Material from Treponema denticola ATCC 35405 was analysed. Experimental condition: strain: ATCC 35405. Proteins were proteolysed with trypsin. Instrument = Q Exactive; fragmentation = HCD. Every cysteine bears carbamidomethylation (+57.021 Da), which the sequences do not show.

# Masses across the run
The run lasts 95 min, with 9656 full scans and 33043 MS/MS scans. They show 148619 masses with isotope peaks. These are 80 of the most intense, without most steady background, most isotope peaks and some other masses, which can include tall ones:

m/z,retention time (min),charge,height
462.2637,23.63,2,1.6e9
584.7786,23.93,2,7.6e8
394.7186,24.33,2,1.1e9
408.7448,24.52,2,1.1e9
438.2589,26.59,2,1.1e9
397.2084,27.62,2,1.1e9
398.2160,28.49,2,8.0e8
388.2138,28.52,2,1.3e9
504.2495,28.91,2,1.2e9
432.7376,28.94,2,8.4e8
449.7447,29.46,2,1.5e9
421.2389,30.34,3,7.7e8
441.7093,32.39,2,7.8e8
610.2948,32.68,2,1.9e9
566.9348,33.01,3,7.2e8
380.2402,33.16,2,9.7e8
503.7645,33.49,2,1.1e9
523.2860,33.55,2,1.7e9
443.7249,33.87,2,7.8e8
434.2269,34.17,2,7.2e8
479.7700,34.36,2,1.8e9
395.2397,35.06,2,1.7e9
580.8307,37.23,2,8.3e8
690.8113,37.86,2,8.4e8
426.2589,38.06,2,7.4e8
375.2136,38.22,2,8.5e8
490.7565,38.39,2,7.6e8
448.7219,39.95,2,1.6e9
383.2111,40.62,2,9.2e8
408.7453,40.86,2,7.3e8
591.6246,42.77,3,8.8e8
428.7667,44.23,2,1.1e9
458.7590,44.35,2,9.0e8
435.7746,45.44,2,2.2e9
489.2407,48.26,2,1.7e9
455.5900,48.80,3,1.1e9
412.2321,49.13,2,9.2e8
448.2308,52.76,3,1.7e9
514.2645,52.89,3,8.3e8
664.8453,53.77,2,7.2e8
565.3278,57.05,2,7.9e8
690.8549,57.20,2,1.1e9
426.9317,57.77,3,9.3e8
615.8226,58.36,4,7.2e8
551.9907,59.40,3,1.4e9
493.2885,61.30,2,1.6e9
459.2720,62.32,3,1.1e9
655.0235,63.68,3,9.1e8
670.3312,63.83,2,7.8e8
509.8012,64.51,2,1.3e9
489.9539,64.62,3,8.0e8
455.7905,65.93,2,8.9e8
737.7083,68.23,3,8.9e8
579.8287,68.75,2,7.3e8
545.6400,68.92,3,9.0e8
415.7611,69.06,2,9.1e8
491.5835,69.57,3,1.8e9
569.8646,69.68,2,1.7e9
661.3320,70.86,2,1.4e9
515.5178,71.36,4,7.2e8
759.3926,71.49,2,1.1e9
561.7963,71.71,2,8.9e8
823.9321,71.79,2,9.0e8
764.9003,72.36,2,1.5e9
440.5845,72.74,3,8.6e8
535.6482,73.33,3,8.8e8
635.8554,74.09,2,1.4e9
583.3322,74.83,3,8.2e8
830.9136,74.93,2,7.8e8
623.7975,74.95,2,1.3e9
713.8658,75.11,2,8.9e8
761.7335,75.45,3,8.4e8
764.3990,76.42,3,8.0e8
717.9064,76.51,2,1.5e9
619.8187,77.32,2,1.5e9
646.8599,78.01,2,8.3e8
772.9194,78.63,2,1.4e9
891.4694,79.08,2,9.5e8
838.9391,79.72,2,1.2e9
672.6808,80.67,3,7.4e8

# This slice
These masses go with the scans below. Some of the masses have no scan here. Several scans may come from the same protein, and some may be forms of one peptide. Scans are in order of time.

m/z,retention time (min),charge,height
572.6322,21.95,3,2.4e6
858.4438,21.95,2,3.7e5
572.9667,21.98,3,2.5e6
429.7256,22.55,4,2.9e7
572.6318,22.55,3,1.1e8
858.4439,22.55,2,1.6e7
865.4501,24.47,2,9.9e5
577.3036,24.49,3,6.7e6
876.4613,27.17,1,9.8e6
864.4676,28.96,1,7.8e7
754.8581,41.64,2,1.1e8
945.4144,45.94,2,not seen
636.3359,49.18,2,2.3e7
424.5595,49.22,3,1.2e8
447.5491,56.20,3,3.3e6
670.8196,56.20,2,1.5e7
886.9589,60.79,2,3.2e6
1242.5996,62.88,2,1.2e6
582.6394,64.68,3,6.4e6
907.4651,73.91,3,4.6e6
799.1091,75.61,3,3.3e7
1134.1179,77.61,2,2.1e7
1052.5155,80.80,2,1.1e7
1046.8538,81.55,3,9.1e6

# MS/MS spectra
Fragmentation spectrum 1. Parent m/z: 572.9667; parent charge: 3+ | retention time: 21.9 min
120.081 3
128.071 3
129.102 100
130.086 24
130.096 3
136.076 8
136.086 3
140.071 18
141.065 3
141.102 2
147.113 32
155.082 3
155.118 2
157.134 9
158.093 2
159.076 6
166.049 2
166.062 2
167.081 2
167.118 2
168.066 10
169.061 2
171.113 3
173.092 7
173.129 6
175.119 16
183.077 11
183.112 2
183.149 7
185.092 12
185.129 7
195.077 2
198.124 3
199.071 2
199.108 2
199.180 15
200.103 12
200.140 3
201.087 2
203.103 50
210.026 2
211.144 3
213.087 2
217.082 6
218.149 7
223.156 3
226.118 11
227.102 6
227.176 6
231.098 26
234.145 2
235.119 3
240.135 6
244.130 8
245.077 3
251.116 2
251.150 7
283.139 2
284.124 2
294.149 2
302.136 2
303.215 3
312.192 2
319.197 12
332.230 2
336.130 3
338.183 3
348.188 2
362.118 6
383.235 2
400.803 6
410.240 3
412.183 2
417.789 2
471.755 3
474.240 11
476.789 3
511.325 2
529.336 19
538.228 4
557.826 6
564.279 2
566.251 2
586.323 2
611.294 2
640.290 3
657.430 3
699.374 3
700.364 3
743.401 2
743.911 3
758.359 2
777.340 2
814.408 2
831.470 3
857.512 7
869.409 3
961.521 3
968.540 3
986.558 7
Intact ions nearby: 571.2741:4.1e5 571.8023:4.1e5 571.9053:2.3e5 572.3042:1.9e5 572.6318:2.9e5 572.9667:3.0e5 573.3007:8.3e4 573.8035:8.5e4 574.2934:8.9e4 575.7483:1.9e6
Peptide candidates:
1. TEAQGDKEAEKPLTAK selected as M+1 - 0.99
Fragment ions:
- 129.102: y1-18
- 203.103: a2
- 147.113: y1
- 231.098: b2
- 130.086: y1-17
- 529.336: y5
- 319.197: y3
- 218.149: y2
- 986.558: y9
- 857.512: y8
- 557.826: y10^2
- 699.374: y13-17^2
- 657.430: y6
- 200.140: y2-18
- 968.540: y9-18
- 312.192: internal PLT
- 302.136: b3
- 213.087: b2-18
- 743.401: y14^2
- 511.325: y5-18
- 412.183: b4-18
- 284.124: b3-18

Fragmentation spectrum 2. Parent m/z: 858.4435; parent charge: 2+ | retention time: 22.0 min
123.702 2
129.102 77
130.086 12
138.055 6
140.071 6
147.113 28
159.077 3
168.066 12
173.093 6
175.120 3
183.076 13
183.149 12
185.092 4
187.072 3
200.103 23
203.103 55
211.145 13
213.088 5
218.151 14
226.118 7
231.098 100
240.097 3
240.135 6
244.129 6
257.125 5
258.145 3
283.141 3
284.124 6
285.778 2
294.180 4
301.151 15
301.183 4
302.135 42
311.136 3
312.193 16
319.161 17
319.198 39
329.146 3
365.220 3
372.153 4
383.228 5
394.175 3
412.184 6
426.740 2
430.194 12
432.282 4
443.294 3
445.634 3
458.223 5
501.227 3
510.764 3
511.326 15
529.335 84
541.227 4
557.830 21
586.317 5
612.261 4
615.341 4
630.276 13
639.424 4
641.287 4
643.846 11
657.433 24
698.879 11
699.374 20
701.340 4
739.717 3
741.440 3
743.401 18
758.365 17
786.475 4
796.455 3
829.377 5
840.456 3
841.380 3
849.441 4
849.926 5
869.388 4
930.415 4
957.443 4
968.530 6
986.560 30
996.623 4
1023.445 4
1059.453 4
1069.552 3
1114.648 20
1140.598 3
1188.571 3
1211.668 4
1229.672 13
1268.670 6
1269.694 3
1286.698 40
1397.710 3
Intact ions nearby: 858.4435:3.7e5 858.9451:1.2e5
Peptide candidates:
1. TEAQGDKEAEKPLTAK - 0.99
Fragment ions:
- 231.098: b2
- 529.335: y5
- 129.102: y1-18
- 203.103: a2
- 302.135: b3
- 1286.698: y12
- 319.198: y3
- 986.560: y9
- 147.113: y1
- 657.433: y6
- 200.103: internal AQ
- 557.830: y10^2
- 1114.648: y10
- 699.374: y13-17^2
- 743.401: y14^2
- 312.193: internal PLT
- 301.151: internal GDK
- 511.326: y5-18
- 218.151: y2
- 211.145: internal PL
- 1229.672: y11
- 183.149: internal PL-28
- 430.194: b4
- 130.086: y1-17
- 643.846: y12^2
- 698.879: y13-18^2
- 244.129: internal DK
- 173.093: internal TA
- 284.124: b3-18
- 412.184: b4-18
- 240.135: internal KE-18
- 383.228: internal PLTA
- 458.223: internal KEAE
- 849.926: precursor-17^2
- 213.088: b2-18
- 257.125: internal AQG
- 432.282: y4
- 1059.453: b10
- 849.441: precursor-18^2
- 372.153: internal AQGD
- 639.424: y6-18
- 301.183: y3-18
- 294.180: internal PLT-18
- 1211.668: y11-18
- 615.341: y11^2
- 930.415: b9
- 786.475: y7
- 258.145: internal KE
- 329.146: internal EAQ
- 311.136: internal EAQ-18

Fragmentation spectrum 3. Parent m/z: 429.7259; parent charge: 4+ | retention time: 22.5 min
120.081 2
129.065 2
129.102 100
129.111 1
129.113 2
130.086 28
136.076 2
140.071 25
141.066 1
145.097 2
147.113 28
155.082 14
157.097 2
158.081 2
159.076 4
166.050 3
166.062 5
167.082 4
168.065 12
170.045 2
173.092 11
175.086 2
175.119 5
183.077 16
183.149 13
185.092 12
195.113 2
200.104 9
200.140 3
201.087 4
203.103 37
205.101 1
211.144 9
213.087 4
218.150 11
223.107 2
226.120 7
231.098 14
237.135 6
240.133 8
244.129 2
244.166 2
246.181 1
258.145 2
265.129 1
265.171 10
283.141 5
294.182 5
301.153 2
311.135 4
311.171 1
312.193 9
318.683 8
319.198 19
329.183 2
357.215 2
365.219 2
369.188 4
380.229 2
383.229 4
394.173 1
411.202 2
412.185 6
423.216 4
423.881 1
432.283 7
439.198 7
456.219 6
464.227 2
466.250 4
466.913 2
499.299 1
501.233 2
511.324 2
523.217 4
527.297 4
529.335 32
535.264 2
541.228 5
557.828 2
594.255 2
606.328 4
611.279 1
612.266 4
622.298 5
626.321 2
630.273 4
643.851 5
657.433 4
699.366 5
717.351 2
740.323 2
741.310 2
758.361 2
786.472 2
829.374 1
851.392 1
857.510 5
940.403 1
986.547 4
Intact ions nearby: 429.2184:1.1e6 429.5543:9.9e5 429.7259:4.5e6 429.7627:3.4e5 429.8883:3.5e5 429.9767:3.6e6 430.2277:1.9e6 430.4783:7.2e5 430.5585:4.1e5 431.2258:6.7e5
The same neutral mass as scan 2, at another charge. The peaks in common include that scan's y3, y4, y5, y6, y7, y9, y10^2 and y12^2.
Peptide candidates:
1. TEAQGDKEAEKPLTAK - 0.99
Fragment ions:
- 129.102: y1-18
- 203.103: a2
- 529.335: y5
- 130.086: y1-17
- 147.113: y1
- 319.198: y3
- 231.098: b2
- 218.150: y2
- 265.171: y5^2
- 312.193: internal PLT
- 432.283: y4
- 412.185: b4-18
- 643.851: y12^2
- 699.366: y13-17^2
- 294.182: internal PLT-18
- 857.510: y8
- 383.229: internal PLTA
- 657.433: y6
- 986.547: y9
- 213.087: b2-18
- 200.140: y2-18
- 511.324: y5-18
- 557.828: y10^2
- 329.183: internal KEA
- 301.153: internal GDK
- 786.472: y7
- 311.171: internal KEA-18

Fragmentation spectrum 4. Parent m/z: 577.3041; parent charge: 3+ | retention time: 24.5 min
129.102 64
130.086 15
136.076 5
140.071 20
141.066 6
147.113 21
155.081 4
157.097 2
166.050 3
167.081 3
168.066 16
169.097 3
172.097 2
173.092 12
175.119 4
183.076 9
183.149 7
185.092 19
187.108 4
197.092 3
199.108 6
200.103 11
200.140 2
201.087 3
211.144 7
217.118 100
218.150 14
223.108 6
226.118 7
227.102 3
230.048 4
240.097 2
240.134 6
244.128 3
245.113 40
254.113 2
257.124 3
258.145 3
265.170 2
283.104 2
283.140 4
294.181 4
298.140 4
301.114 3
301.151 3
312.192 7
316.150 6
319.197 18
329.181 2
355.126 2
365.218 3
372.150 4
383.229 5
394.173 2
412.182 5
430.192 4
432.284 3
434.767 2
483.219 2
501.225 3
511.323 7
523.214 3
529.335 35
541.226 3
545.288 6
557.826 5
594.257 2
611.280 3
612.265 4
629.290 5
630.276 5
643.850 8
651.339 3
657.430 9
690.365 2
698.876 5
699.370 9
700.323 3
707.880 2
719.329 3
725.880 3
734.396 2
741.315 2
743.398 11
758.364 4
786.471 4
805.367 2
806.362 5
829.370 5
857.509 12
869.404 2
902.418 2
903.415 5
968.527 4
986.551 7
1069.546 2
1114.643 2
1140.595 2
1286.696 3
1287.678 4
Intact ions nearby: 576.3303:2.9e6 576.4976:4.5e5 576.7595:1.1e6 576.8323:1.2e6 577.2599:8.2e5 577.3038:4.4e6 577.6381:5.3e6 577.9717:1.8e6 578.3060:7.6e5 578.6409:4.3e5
Compared with scan 3, this peptide measures about 14.02 Da heavier. Shared peaks include that scan's y5, y5^2, y6, y7, y8, y9, y10^2 and y12^2. Shifted by that mass: that scan's b2 to 245.113.
Peptide candidates:
1. TE[Methyl]AQGDKEAEKPLTAK - 0.90
Fragment ions:
- 217.118: a2
- 129.102: y1-18
- 245.113: b2
- 529.335: y5
- 147.113: y1
- 319.197: y3
- 130.086: y1-17
- 218.150: y2
- 173.092: internal TA
- 857.509: y8
- 200.103: internal AQ
- 743.398: y14^2
- 183.076: internal EA-18
- 657.430: y6
- 699.370: y13-17^2
- 643.850: y12^2
- 986.551: y9
- 183.149: internal PL-28
- 511.323: y5-18
- 312.192: internal PLT
- 211.144: internal PL
- 316.150: b3
- 240.134: internal KE-18
- 383.229: internal PLTA
- 557.826: y10^2
- 698.876: y13-18^2
- 372.150: internal AQGD
- 786.471: y7
- 430.192: internal GDKE
- 155.081: internal TA-18
- 294.181: internal PLT-18
- 298.140: b3-18
- 1286.696: y12
- 201.087: internal EA
- 432.284: y4
- 227.102: b2-18
- 501.225: b5
- 301.151: internal GDK
- 244.128: internal DK
- 301.114: internal QGD
- 258.145: internal KE
- 257.124: internal AQG
- 707.880: y13^2
- 200.140: y2-18
- 1114.643: y10
- 734.396: y14-18^2
- 329.181: internal KEA
- 483.219: b5-18
- 265.170: y5^2

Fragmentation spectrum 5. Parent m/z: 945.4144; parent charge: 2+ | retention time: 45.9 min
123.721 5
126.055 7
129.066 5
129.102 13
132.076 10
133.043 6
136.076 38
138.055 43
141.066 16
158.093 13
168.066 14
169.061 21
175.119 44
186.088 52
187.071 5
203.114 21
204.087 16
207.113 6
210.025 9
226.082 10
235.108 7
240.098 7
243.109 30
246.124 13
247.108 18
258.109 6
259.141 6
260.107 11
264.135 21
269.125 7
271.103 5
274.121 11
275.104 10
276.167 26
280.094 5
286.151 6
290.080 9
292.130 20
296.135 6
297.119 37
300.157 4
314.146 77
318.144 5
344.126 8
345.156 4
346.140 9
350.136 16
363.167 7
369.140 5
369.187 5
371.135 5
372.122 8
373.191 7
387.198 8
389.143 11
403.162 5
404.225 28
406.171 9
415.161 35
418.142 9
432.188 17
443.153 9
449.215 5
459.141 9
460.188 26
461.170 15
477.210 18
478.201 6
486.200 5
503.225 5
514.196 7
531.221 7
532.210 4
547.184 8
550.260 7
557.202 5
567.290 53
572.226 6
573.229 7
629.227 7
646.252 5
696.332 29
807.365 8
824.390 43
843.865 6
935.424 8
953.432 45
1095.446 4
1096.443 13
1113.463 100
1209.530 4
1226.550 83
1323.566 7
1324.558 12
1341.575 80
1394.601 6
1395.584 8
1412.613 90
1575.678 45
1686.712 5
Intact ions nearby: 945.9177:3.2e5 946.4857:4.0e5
Peptide candidates:
1. ANQYADLCEQEYQTR selected as M+1 - 0.99
Fragment ions:
- 1113.463: y8
- 1412.613: y11
- 1226.550: y9
- 1341.575: y10
- 314.146: b3
- 567.290: y4
- 186.088: b2
- 953.432: y7
- 1575.678: y12
- 175.119: y1
- 824.390: y6
- 136.076: immonium Y
- 297.119: b3-17
- 243.109: internal NQ
- 696.332: y5
- 404.225: y3
- 460.188: b4-17
- 276.167: y2
- 264.135: internal QY-28
- 169.061: b2-17
- 292.130: internal QY
- 477.210: b4
- 350.136: internal YAD
- 1096.443: y8-17
- 158.093: a2
- 1324.558: y10-17
- 274.121: internal LC
- 418.142: internal CEQ
- 290.080: internal CE
- 406.171: internal NQY
- 1395.584: y11-17
- 935.424: y7-18
- 807.365: y6-17
- 547.184: internal CEQE
- 387.198: y3-17
- 363.167: internal QYA
- 531.221: b5-17
- 235.108: internal YA
- 550.260: y4-17
- 1323.566: y10-18
- 240.098: internal EQ-18
- 286.151: a3
- 843.865: y13-17^2
- 133.043: immonium C(cam)
- 259.141: y2-17
- 207.113: internal YA-28
- 258.109: internal EQ
- 1394.601: y11-18
- 296.135: b3-18
- 403.162: internal LCE
- 646.252: b6-17
- 1686.712: y13-17
- 449.215: a4
- 187.071: internal AD
- 1209.530: y9-17
- 300.157: internal ADL
- 1095.446: y8-18

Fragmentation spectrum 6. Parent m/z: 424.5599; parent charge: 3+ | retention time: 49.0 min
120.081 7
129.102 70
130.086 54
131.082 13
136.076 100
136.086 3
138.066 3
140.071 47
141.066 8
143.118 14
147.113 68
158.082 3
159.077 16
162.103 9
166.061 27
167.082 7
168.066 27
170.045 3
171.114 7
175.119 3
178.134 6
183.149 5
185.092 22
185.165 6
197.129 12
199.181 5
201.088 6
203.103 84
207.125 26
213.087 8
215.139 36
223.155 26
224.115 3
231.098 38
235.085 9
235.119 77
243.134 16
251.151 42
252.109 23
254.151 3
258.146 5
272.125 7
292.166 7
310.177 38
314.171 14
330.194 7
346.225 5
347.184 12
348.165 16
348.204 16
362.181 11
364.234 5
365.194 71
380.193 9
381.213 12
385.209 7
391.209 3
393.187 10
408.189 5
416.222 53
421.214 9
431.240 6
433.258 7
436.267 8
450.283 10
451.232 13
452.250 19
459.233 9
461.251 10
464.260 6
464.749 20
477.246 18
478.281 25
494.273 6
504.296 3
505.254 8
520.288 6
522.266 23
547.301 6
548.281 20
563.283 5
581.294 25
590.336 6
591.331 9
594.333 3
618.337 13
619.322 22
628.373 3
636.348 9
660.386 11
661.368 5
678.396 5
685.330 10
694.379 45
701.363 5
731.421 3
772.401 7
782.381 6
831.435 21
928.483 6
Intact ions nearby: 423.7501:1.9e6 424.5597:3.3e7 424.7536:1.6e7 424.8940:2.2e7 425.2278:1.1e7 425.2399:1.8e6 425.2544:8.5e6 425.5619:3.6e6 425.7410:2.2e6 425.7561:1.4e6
Peptide candidates:
1. TELPHLEAAYK - 0.99
Fragment ions:
- 136.076: immonium Y
- 203.103: a2
- 129.102: y1-18
- 147.113: y1
- 130.086: y1-17
- 416.222: y7^2
- 694.379: y6
- 231.098: b2
- 310.177: y2
- 581.294: y5
- 619.322: internal PHLEAA
- 831.435: y7
- 464.749: y8^2
- 548.281: internal PHLEA
- 452.250: y4
- 477.246: internal ELPH
- 348.204: internal LPH
- 314.171: internal LEA
- 451.232: internal HLEA
- 381.213: y3
- 362.181: internal HLE-18
- 380.193: internal HLE
- 213.087: b2-18
- 272.125: internal EAA
- 385.209: internal LEAA
- 292.166: y2-18
- 928.483: y8
- 563.283: b10^2

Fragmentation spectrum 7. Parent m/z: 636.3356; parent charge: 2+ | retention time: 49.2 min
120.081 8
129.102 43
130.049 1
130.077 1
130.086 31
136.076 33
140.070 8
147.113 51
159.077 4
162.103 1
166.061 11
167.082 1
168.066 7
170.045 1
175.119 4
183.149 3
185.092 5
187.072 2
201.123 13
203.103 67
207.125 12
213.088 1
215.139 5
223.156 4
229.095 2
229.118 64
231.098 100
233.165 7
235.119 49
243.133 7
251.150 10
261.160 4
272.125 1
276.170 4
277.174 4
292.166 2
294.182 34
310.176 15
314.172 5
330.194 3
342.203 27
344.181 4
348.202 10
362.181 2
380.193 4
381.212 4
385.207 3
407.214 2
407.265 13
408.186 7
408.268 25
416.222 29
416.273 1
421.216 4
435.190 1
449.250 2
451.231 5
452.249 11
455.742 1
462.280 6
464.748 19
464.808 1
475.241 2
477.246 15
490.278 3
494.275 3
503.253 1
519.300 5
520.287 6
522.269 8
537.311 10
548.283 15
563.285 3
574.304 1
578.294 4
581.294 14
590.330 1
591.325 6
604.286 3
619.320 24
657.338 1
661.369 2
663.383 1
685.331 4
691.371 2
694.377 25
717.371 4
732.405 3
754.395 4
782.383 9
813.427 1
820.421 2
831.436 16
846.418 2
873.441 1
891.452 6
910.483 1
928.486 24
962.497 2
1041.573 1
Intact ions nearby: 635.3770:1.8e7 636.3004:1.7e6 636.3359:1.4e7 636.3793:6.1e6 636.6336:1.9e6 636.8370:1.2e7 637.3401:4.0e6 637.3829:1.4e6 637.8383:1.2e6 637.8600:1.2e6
The same neutral mass as scan 6, at another charge and at about the same time. Shared peaks include scan 6's y3, y4, y5, y6, y7, y7^2, y8 and y8^2.
Peptide candidates:
1. TELPHLEAAYK - 0.99
Fragment ions:
- 231.098: b2
- 203.103: a2
- 147.113: y1
- 235.119: internal PH
- 129.102: y1-18
- 136.076: immonium Y
- 130.086: y1-17
- 416.222: y7^2
- 694.377: y6
- 928.486: y8
- 619.320: internal PHLEAA
- 464.748: y8^2
- 831.436: y7
- 477.246: internal ELPH
- 548.283: internal PHLEA
- 310.176: y2
- 581.294: y5
- 207.125: internal PH-28
- 452.249: y4
- 251.150: internal HL
- 348.202: internal LPH
- 243.133: internal EL
- 891.452: b8
- 451.231: internal HLEA
- 314.172: internal LEA
- 215.139: internal EL-28
- 380.193: internal HLE
- 344.181: b3
- 381.212: y3
- 223.156: internal HL-28
- 578.294: b5
- 563.285: b10^2
- 385.207: internal LEAA
- 820.421: b7
- 362.181: internal HLE-18
- 691.371: b6
- 407.214: y7-18^2
- 962.497: b9
- 292.166: y2-18
- 435.190: internal EAAY
- 663.383: a6
- 272.125: internal EAA
- 455.742: y8-18^2
- 213.088: b2-18
- 1041.573: y9
- 910.483: y8-18
- 813.427: y7-18
- 873.441: b8-18

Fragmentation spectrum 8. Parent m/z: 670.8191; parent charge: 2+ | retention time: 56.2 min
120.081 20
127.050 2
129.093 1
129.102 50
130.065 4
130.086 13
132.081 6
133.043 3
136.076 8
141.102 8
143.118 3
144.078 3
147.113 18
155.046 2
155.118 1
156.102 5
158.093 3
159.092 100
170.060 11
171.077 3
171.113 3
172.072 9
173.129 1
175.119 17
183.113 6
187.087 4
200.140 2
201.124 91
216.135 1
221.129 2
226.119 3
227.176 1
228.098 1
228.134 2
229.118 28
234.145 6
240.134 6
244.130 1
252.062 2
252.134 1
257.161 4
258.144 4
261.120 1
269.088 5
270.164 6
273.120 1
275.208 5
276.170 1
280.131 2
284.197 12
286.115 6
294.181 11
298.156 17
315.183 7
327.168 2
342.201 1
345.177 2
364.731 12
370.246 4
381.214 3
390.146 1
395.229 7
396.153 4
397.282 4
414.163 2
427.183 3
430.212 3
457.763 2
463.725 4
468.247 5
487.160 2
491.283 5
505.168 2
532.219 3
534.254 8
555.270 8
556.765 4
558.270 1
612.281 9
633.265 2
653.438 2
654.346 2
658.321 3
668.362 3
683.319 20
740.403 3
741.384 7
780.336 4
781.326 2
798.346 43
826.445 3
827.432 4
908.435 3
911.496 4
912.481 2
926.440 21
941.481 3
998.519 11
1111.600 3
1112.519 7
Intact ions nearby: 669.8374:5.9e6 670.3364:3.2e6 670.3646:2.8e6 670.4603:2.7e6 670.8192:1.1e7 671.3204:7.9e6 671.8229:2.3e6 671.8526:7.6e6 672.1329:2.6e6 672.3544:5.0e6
Peptide candidates:
1. DIWKDAGCTFK - 0.99
Fragment ions:
- 159.092: immonium W
- 201.124: a2
- 129.102: y1-18
- 798.346: y7
- 229.118: b2
- 926.440: y8
- 120.081: immonium F
- 683.319: y6
- 147.113: y1
- 130.086: y1-17
- 294.181: y2
- 612.281: y5
- 315.183: internal WK
- 1112.519: y9
- 395.229: y3
- 463.725: y8^2
- 780.336: y7-18
- 556.765: y9^2
- 430.212: internal WKD
- 908.435: y8-18
- 658.321: b5
- 133.043: immonium C(cam)
- 781.326: y7-17
- 276.170: y2-18
- 390.146: internal AGCT
- 216.135: internal KD-28
- 244.130: internal KD
Another precursor seems to contribute: NGNLNSALSSFSK/2 at m/z 669.84, with b2 172.072, y2 234.145, b3 286.115, y3 381.214, y4 468.247, y6 668.362

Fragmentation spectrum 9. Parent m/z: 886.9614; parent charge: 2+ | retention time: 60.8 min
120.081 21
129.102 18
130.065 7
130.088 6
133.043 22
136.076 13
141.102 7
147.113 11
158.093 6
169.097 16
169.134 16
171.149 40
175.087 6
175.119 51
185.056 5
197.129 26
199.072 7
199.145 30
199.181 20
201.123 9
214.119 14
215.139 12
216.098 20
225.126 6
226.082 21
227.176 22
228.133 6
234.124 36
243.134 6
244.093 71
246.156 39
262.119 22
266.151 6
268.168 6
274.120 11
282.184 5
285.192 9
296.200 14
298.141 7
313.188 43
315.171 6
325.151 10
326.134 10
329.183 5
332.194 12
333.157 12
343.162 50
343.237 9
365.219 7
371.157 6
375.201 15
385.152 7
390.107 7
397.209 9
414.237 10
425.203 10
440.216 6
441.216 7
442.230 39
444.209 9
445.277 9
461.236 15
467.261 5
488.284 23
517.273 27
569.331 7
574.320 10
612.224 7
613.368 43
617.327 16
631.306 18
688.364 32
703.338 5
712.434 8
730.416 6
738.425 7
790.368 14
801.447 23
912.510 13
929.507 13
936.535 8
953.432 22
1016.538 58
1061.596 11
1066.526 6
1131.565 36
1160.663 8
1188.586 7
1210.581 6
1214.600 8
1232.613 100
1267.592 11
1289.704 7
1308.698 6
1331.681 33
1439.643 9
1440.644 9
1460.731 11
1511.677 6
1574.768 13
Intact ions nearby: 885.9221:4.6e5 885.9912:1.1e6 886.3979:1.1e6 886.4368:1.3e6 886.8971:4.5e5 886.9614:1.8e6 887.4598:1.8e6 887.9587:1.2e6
Peptide candidates:
1. VVNEVTDSQLAEIEAR - 0.90
Fragment ions:
- 1232.613: y11
- 244.093: internal NE
- 1016.538: y9
- 175.119: y1
- 343.162: internal VNE
- 313.188: b3
- 171.149: a2
- 246.156: y2
- 442.230: b4
- 1131.565: y10
- 1331.681: y12
- 688.364: y6
- 199.145: b2
- 801.447: y7
- 488.284: y4
- 226.082: internal NE-18
- 216.098: internal SQ
- 617.327: y5
- 375.201: y3
- 214.119: internal VN
- 929.507: y8
- 1574.768: y14
- 215.139: internal EI-28
- 1460.731: y13
- 325.151: internal VNE-18
- 425.203: b4-17
- 414.237: a4
- 444.209: internal NEVT
- 285.192: a3
- 201.123: internal VT
- 1214.600: y11-18
- 243.134: internal EI
- 225.126: internal EI-18
- 158.093: y1-17
- 329.183: internal SQL

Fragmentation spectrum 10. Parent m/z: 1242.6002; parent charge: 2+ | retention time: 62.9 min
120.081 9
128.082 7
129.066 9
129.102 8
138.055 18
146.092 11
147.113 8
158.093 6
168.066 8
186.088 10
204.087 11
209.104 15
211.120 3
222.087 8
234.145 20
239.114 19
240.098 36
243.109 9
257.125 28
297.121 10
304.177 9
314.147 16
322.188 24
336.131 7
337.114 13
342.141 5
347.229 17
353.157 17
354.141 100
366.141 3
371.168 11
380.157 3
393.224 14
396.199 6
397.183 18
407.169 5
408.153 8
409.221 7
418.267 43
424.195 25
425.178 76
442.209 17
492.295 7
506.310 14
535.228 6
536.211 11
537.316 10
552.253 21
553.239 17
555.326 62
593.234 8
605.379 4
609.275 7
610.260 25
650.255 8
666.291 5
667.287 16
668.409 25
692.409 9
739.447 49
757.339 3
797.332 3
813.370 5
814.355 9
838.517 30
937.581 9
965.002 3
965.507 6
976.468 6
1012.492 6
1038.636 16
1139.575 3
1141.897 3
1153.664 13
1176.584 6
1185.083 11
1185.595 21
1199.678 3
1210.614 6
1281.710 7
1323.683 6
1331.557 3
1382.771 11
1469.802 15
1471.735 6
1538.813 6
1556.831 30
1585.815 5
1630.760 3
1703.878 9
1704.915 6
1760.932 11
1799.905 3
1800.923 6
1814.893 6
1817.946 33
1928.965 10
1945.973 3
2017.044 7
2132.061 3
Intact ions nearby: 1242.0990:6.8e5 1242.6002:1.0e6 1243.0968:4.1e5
Peptide candidates: not identified

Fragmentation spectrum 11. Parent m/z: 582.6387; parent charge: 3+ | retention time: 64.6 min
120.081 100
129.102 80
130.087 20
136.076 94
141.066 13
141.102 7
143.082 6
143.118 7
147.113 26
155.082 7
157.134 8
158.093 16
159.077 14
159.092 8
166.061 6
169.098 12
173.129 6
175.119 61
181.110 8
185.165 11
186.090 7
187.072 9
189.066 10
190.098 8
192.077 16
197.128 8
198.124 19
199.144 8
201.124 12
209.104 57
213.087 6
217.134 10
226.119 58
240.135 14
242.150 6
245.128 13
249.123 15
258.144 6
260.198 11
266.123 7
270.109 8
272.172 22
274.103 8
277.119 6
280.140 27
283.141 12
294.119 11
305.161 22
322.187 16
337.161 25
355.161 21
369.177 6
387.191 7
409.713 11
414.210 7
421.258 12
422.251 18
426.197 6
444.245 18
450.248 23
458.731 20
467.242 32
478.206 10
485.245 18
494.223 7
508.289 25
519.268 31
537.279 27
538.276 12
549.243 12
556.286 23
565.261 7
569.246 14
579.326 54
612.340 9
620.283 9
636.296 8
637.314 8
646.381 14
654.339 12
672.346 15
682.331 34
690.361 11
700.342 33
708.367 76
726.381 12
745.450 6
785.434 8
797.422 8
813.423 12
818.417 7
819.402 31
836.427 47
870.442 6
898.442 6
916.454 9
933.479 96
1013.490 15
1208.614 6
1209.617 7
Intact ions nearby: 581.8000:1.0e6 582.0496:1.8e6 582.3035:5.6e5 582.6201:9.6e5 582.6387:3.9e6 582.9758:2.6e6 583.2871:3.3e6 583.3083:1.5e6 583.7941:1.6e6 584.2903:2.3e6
Peptide candidates:
1. AHAGISYLPQEASVFR - 0.99
Fragment ions:
- 120.081: immonium F
- 933.479: y8
- 136.076: immonium Y
- 708.367: y6
- 175.119: y1
- 226.119: internal PQ
- 209.104: b2
- 579.326: y5
- 836.427: y7
- 682.331: b7-18
- 700.342: b7
- 467.242: y8^2
- 819.402: y7-17
- 519.268: b6-18
- 280.140: b3
- 537.279: b6
- 337.161: b4
- 508.289: y4
- 450.248: b5
- 305.161: y2-17
- 355.161: internal PQE
- 458.731: y8-17^2
- 198.124: internal PQ-28
- 422.251: a5
- 158.093: y1-17
- 322.187: y2
- 672.346: a7
- 159.077: internal AS
- 240.135: internal GIS-18
- 141.066: internal AS-18
- 813.423: b8
- 201.124: internal IS
- 421.258: y3
- 690.361: y6-18
- 409.713: y7-18^2
- 916.454: y8-17
- 181.110: a2
- 785.434: a8
- 818.417: y7-18
- 387.191: internal EASV
- 1209.617: y10
- 266.123: internal HAG
- 426.197: internal PQEA
- 173.129: internal IS-28
- 258.144: internal GIS
- 242.150: internal AGI

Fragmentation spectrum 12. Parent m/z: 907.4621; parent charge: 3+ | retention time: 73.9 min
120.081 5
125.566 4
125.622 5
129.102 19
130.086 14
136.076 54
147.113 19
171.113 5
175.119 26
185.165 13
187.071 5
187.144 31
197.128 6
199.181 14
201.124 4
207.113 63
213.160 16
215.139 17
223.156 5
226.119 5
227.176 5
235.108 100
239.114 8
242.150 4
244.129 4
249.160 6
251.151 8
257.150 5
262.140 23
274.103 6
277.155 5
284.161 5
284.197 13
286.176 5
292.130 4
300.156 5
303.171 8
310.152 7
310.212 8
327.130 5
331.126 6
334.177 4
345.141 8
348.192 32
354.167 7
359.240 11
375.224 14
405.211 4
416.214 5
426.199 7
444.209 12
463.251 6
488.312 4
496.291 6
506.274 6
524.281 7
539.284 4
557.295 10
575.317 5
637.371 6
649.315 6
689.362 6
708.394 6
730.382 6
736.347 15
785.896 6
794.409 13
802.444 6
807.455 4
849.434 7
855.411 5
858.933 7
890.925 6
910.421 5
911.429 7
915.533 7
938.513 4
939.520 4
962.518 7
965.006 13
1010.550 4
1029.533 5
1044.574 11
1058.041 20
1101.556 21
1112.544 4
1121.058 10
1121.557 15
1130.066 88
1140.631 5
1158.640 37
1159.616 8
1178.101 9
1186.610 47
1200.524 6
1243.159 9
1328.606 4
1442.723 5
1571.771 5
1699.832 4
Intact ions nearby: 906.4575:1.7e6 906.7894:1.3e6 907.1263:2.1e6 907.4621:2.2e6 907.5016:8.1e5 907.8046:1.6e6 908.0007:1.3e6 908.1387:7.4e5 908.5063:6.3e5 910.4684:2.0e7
Peptide candidates:
1. AYIIGSGEIVEQGSRDEILNSEIAR selected as M+1 - 0.90
Fragment ions:
- 235.108: b2
- 1130.066: y21^2
- 207.113: a2
- 136.076: immonium Y
- 1186.610: y22^2
- 348.192: b3
- 175.119: y1
- 1101.556: y20^2
- 1058.041: y19^2
- 213.160: internal IV
- 1121.557: y21-17^2
- 199.181: internal II-28
- 965.006: y17^2
- 794.409: y14^2
- 185.165: internal IV-28
- 284.197: internal IIG
- 444.209: internal LNSE
- 1044.574: y9
- 359.240: y3
- 1121.058: y21-18^2
- 1178.101: y22-17^2
- 1243.159: y23^2
- 858.933: y15^2
- 915.533: y8
- 249.160: internal YI-28
- 331.126: internal NSE
- 274.103: internal SGE
- 689.362: y6
- 730.382: y13^2
- 802.444: y7
- 785.896: y14-17^2
- 187.071: internal GE
- 1029.533: y18^2
- 1442.723: y13-17
- 575.317: y5
- 300.156: internal GEI
- 227.176: internal II
- 171.113: internal IG
- 277.155: internal YI
- 1699.832: y15-17

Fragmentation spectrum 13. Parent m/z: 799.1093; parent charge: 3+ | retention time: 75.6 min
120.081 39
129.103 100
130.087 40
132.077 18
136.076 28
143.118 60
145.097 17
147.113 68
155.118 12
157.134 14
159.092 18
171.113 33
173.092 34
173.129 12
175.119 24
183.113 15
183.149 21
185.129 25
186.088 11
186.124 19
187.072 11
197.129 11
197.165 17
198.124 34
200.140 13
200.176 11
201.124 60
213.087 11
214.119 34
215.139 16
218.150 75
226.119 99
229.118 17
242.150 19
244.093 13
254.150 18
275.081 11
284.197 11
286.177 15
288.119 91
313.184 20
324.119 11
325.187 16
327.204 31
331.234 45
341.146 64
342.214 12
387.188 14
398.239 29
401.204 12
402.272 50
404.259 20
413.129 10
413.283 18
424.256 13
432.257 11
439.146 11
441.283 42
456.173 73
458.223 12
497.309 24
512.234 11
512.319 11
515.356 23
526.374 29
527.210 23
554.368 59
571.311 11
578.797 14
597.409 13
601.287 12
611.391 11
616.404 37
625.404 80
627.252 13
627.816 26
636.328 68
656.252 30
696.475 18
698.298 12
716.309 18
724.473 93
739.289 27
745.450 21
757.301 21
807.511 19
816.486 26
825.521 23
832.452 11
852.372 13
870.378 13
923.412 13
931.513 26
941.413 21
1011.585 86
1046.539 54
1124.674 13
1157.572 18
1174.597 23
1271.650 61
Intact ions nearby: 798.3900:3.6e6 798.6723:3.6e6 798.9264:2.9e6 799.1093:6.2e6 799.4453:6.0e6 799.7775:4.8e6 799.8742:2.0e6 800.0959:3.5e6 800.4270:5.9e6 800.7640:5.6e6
Peptide candidates:
1. KVNVIAVTADLPQDDAETLALAK - 0.99
Fragment ions:
- 129.103: y1-18
- 226.119: internal PQ
- 724.473: b7
- 288.119: internal TAD
- 1011.585: b10
- 625.404: b6
- 218.150: y2
- 456.173: internal PQDD
- 147.113: y1
- 636.328: y12^2
- 341.146: internal PQD
- 1271.650: y12
- 201.124: y2-17
- 143.118: internal AV-28
- 554.368: b5
- 1046.539: y10
- 402.272: y4
- 331.234: y3
- 441.283: b4
- 130.087: y1-17
- 616.404: y6
- 173.092: internal TA
- 198.124: internal PQ-28
- 214.119: internal VN
- 171.113: internal AV
- 327.204: internal NVI
- 656.252: internal PQDDAE
- 526.374: a5
- 398.239: internal NVIA
- 816.486: y8
- 931.513: y9
- 627.816: y12-17^2
- 185.129: internal IA
- 527.210: internal PQDDA
- 825.521: b8
- 1174.597: y11
- 515.356: y5
- 745.450: y7
- 404.259: b8-18^2
- 186.124: internal VN-28
- 807.511: b8-18
- 1157.572: y11-17
- 696.475: a7
- 145.097: internal TA-28
- 229.118: internal DL
- 325.187: b3-17
- 215.139: internal TL
- 286.177: internal TLA
- 387.188: internal VTAD
- 157.134: internal IA-28
- 578.797: y11-18^2
- 200.140: y2-18
- 597.409: a6
- 424.256: b4-17
- 1124.674: b11
- 244.093: internal QD
- 401.204: internal TADL
- 342.214: b3
- 187.072: internal AD
- 284.197: internal VIA
- 197.129: internal TL-18
- 200.176: a2

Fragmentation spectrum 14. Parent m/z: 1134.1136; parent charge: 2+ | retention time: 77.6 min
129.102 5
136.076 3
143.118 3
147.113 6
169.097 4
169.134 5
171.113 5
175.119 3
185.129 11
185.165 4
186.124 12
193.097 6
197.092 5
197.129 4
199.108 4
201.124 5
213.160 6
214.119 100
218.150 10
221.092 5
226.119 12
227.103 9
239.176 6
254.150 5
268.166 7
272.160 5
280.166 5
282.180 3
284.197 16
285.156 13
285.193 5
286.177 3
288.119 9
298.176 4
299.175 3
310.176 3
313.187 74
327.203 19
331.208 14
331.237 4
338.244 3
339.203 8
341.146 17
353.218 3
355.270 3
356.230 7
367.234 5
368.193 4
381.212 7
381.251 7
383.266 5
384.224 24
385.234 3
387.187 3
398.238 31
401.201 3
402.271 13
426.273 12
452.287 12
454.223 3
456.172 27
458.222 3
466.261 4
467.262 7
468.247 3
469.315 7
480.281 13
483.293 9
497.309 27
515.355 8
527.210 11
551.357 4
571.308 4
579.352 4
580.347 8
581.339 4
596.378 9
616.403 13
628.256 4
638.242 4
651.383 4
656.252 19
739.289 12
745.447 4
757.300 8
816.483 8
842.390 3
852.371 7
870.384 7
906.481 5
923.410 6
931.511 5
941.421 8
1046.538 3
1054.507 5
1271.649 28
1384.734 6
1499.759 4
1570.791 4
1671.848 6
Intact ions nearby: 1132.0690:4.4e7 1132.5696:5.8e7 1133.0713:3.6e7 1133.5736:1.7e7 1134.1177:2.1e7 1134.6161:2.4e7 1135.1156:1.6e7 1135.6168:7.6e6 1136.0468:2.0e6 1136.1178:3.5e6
Relative to scan 13, the neutral mass is about 128.09 Da lighter. Recurring here: scan 13's y4, y5, y6, y7, y8, y9, y10 and y12. Moved by the same mass: that scan's b3 to 214.119 (b2 here), b4 to 313.187 (b3 here), b5 to 426.273 (b4 here), b6 to 497.309 (b5 here), b7 to 596.378 (b6 here).
Peptide candidates:
1. VNVIAVTADLPQDDAETLALAK - 0.99
Fragment ions:
- 214.119: b2
- 313.187: b3
- 398.238: internal NVIA
- 1271.649: y12
- 497.309: b5
- 456.172: internal PQDD
- 656.252: internal PQDDAE
- 327.203: internal NVI
- 341.146: internal PQD
- 284.197: internal VIA
- 480.281: b5-17
- 402.271: y4
- 616.403: y6
- 226.119: internal PQ
- 426.273: b4
- 186.124: a2
- 527.210: internal PQDDA
- 185.129: internal IA
- 218.150: y2
- 596.378: b6
- 288.119: internal TAD
- 816.483: y8
- 515.355: y5
- 339.203: internal LPQ
- 268.166: internal TLA-18
- 469.315: a5
- 213.160: internal VI
- 147.113: y1
- 1384.734: y13
- 1671.848: y16
- 285.193: a3
- 201.124: y2-17
- 129.102: y1-18
- 171.113: internal AV
- 254.150: internal AVT-18
- 197.092: b2-17
- 931.511: y9
- 272.160: internal AVT
- 383.266: internal VIAV
- 1499.759: y14
- 745.447: y7
- 579.352: b6-17
- 185.165: internal VI-28
- 1570.791: y15
- 331.237: y3
- 286.177: internal TLA
- 401.201: internal TADL
- 387.187: internal VTAD
- 143.118: internal AV-28
- 1046.538: y10

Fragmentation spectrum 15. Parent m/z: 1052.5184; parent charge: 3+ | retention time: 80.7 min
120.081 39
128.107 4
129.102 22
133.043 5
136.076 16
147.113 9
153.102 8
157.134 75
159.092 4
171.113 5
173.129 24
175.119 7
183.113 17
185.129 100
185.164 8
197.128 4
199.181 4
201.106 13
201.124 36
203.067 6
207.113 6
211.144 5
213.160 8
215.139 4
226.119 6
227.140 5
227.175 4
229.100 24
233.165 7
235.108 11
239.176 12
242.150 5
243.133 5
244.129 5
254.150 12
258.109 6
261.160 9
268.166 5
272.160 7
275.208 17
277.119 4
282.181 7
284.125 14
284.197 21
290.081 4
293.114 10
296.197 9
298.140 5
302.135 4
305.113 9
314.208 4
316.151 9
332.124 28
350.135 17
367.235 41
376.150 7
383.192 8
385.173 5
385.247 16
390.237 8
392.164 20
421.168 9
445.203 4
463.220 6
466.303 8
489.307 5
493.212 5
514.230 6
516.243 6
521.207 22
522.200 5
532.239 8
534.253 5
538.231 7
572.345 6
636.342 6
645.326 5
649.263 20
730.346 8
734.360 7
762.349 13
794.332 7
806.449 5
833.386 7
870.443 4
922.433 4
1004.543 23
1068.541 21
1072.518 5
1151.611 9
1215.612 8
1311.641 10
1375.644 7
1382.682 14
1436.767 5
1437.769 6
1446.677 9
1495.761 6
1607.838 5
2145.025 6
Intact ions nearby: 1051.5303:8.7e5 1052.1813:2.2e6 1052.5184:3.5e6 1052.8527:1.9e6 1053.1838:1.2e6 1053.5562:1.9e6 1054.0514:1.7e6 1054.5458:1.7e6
Peptide candidates:
1. ALVTVDSFLPMYEQLACFPTSFM[Oxidation]VDKK selected as M+2 - 0.98
Fragment ions:
- 185.129: b2
- 157.134: a2
- 367.235: b4-18
- 120.081: immonium F
- 332.124: internal DSF-18
- 1004.543: y9-64
- 521.207: internal PMYE
- 129.102: y1-18
- 284.197: b3
- 1068.541: y9
- 392.164: internal PMY
- 649.263: internal PMYEQ
- 275.208: y2
- 350.135: internal DSF
- 136.076: immonium Y
- 385.247: b4
- 284.125: internal VDS-18
- 1382.682: y12-64
- 762.349: internal PMYEQL
- 1311.641: y11-64
- 147.113: y1
- 1151.611: y10-64
- 1446.677: y12
- 316.151: internal TVD
- 296.197: internal LVT-18
- 1215.612: y10
- 390.237: y3
- 466.303: b5-18
- 1375.644: y11
- 463.220: internal DSFL
- 572.345: y5-64
- 636.342: y5
- 1495.761: y13-64
- 806.449: y7-64
- 133.043: immonium C(cam)
- 489.307: y4
- 298.140: internal TVD-18
- 870.443: y7
- 314.208: internal LVT
- 302.135: internal VDS

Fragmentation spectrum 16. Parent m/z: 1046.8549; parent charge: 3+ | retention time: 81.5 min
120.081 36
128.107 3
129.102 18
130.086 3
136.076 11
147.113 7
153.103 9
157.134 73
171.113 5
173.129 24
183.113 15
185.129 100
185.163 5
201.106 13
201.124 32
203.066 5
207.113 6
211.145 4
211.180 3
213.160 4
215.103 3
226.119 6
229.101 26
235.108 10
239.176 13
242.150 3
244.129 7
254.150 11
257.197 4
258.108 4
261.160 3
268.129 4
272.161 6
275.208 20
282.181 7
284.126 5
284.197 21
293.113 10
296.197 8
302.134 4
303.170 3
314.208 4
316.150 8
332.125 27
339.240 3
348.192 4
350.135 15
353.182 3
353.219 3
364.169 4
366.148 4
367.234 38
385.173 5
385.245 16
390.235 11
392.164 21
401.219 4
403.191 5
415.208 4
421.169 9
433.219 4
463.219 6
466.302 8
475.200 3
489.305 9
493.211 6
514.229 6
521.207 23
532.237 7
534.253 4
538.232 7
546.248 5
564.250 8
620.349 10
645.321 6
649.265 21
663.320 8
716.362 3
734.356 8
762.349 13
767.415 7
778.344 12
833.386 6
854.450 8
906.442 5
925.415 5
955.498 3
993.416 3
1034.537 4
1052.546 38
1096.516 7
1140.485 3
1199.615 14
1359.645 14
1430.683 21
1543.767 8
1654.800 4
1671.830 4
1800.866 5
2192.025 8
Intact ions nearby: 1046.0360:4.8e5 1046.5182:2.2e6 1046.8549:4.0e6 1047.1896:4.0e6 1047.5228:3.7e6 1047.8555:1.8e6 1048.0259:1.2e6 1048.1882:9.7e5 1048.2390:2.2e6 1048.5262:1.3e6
Peptide candidates:
1. ALVTVDSFLPMYEQLACFPTSFMVDKK selected as M+1 - 0.99
Fragment ions:
- 185.129: b2
- 157.134: a2
- 1052.546: y9
- 367.234: b4-18
- 120.081: immonium F
- 201.124: internal VT
- 332.125: internal DSF-18
- 229.101: internal PM
- 173.129: internal VT-28
- 521.207: internal PMYE
- 284.197: b3
- 1430.683: y12
- 392.164: internal PMY
- 649.265: internal PMYEQ
- 275.208: y2
- 129.102: y1-18
- 385.245: b4
- 183.113: internal VT-18
- 350.135: internal DSF
- 1199.615: y10
- 1359.645: y11
- 201.106: internal PM-28
- 762.349: internal PMYEQL
- 390.235: y3
- 136.076: immonium Y
- 620.349: y5
- 235.108: internal SF
- 293.113: internal YE
- 421.169: internal YEQ
- 489.305: y4
- 466.302: b5-18
- 564.250: internal PTSFM
- 316.150: internal TVD
- 663.320: internal PTSFMV
- 1543.767: y13
- 2192.025: y18
- 854.450: y7
- 296.197: internal LVT-18
- 767.415: y6
- 244.129: internal DK
- 147.113: y1
- 1096.516: y18^2
- 463.219: internal DSFL
- 493.211: internal FMVD
- 207.113: internal SF-28
- 203.066: internal DS
- 185.163: internal LV-28
- 284.126: internal VDS-18
- 1800.866: y15
- 314.208: internal LVT
- 302.134: internal VDS
- 1654.800: y14-17
- 1671.830: y14
- 213.160: internal LV
- 348.192: internal SFL
- 258.108: internal EQ
- 534.253: internal YEQL
- 211.145: internal LP
- 1034.537: y9-18
- 366.148: internal SFM
- 257.197: y2-18
- 130.086: y1-17
- 261.160: internal FL
- 242.150: internal QL
- 955.498: y8
- 215.103: internal VD

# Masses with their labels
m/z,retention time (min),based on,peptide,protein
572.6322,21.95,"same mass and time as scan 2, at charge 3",TEAQGDKEAEKPLTAK,Thioredoxin domain-containing protein (Q73K50)
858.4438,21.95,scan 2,TEAQGDKEAEKPLTAK,Thioredoxin domain-containing protein (Q73K50)
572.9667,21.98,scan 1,TEAQGDKEAEKPLTAK selected as M+1,Thioredoxin domain-containing protein (Q73K50)
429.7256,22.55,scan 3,TEAQGDKEAEKPLTAK,Thioredoxin domain-containing protein (Q73K50)
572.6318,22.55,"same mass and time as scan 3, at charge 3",TEAQGDKEAEKPLTAK,Thioredoxin domain-containing protein (Q73K50)
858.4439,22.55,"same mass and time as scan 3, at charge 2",TEAQGDKEAEKPLTAK,Thioredoxin domain-containing protein (Q73K50)
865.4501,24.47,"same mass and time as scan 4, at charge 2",TE[Methyl]AQGDKEAEKPLTAK,Thioredoxin domain-containing protein (Q73K50)
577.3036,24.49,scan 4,TE[Methyl]AQGDKEAEKPLTAK,Thioredoxin domain-containing protein (Q73K50)
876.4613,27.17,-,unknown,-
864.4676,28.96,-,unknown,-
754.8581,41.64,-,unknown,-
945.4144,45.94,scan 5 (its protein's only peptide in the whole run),ANQYADLCEQEYQTR selected as M+1,Uncharacterized protein (Q73LI7) (rests on one peptide)
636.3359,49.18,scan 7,TELPHLEAAYK,Thioredoxin domain-containing protein (Q73K50)
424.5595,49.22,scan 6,TELPHLEAAYK,Thioredoxin domain-containing protein (Q73K50)
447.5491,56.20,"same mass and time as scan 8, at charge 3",DIWKDAGCTFK,Thioredoxin domain-containing protein (Q73K50)
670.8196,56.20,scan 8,DIWKDAGCTFK,Thioredoxin domain-containing protein (Q73K50)
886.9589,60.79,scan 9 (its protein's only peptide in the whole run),VVNEVTDSQLAEIEAR,Uncharacterized protein (Q73LI7) (rests on one peptide)
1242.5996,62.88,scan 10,unknown,-
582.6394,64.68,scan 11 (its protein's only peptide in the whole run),AHAGISYLPQEASVFR,"ABC transporter, ATP-binding protein (Q73Q00) (rests on one peptide)"
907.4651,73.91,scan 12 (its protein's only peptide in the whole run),AYIIGSGEIVEQGSRDEILNSEIAR selected as M+1,"ABC transporter, ATP-binding protein (Q73Q00) (rests on one peptide)"
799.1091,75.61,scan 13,KVNVIAVTADLPQDDAETLALAK,Thioredoxin domain-containing protein (Q73K50)
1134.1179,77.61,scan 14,VNVIAVTADLPQDDAETLALAK,Thioredoxin domain-containing protein (Q73K50)
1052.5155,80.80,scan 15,ALVTVDSFLPMYEQLACFPTSFM[Oxidation]VDKK selected as M+2,Thioredoxin domain-containing protein (Q73K50)
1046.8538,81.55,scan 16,ALVTVDSFLPMYEQLACFPTSFMVDKK selected as M+1,Thioredoxin domain-containing protein (Q73K50)

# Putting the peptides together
- Scans 1, 2, 3, 4, 6, 7, 8, 13, 14, 15 and 16: 6 peptides of Thioredoxin domain-containing protein (TDE_2372, Q73K50). These scans cover residues 24-39, 94-104 and 110-170 of its 202 residues.
- Scans 5 and 9: 2 peptides of Uncharacterized protein (TDE_1875, Q73LI7). These scans cover residues 72-87 and 261-275 of its 366 residues.
- Scans 11 and 12: 2 peptides of ABC transporter, ATP-binding protein (TDE_0644, Q73Q00). These scans cover residues 80-95 and 211-235 of its 245 residues.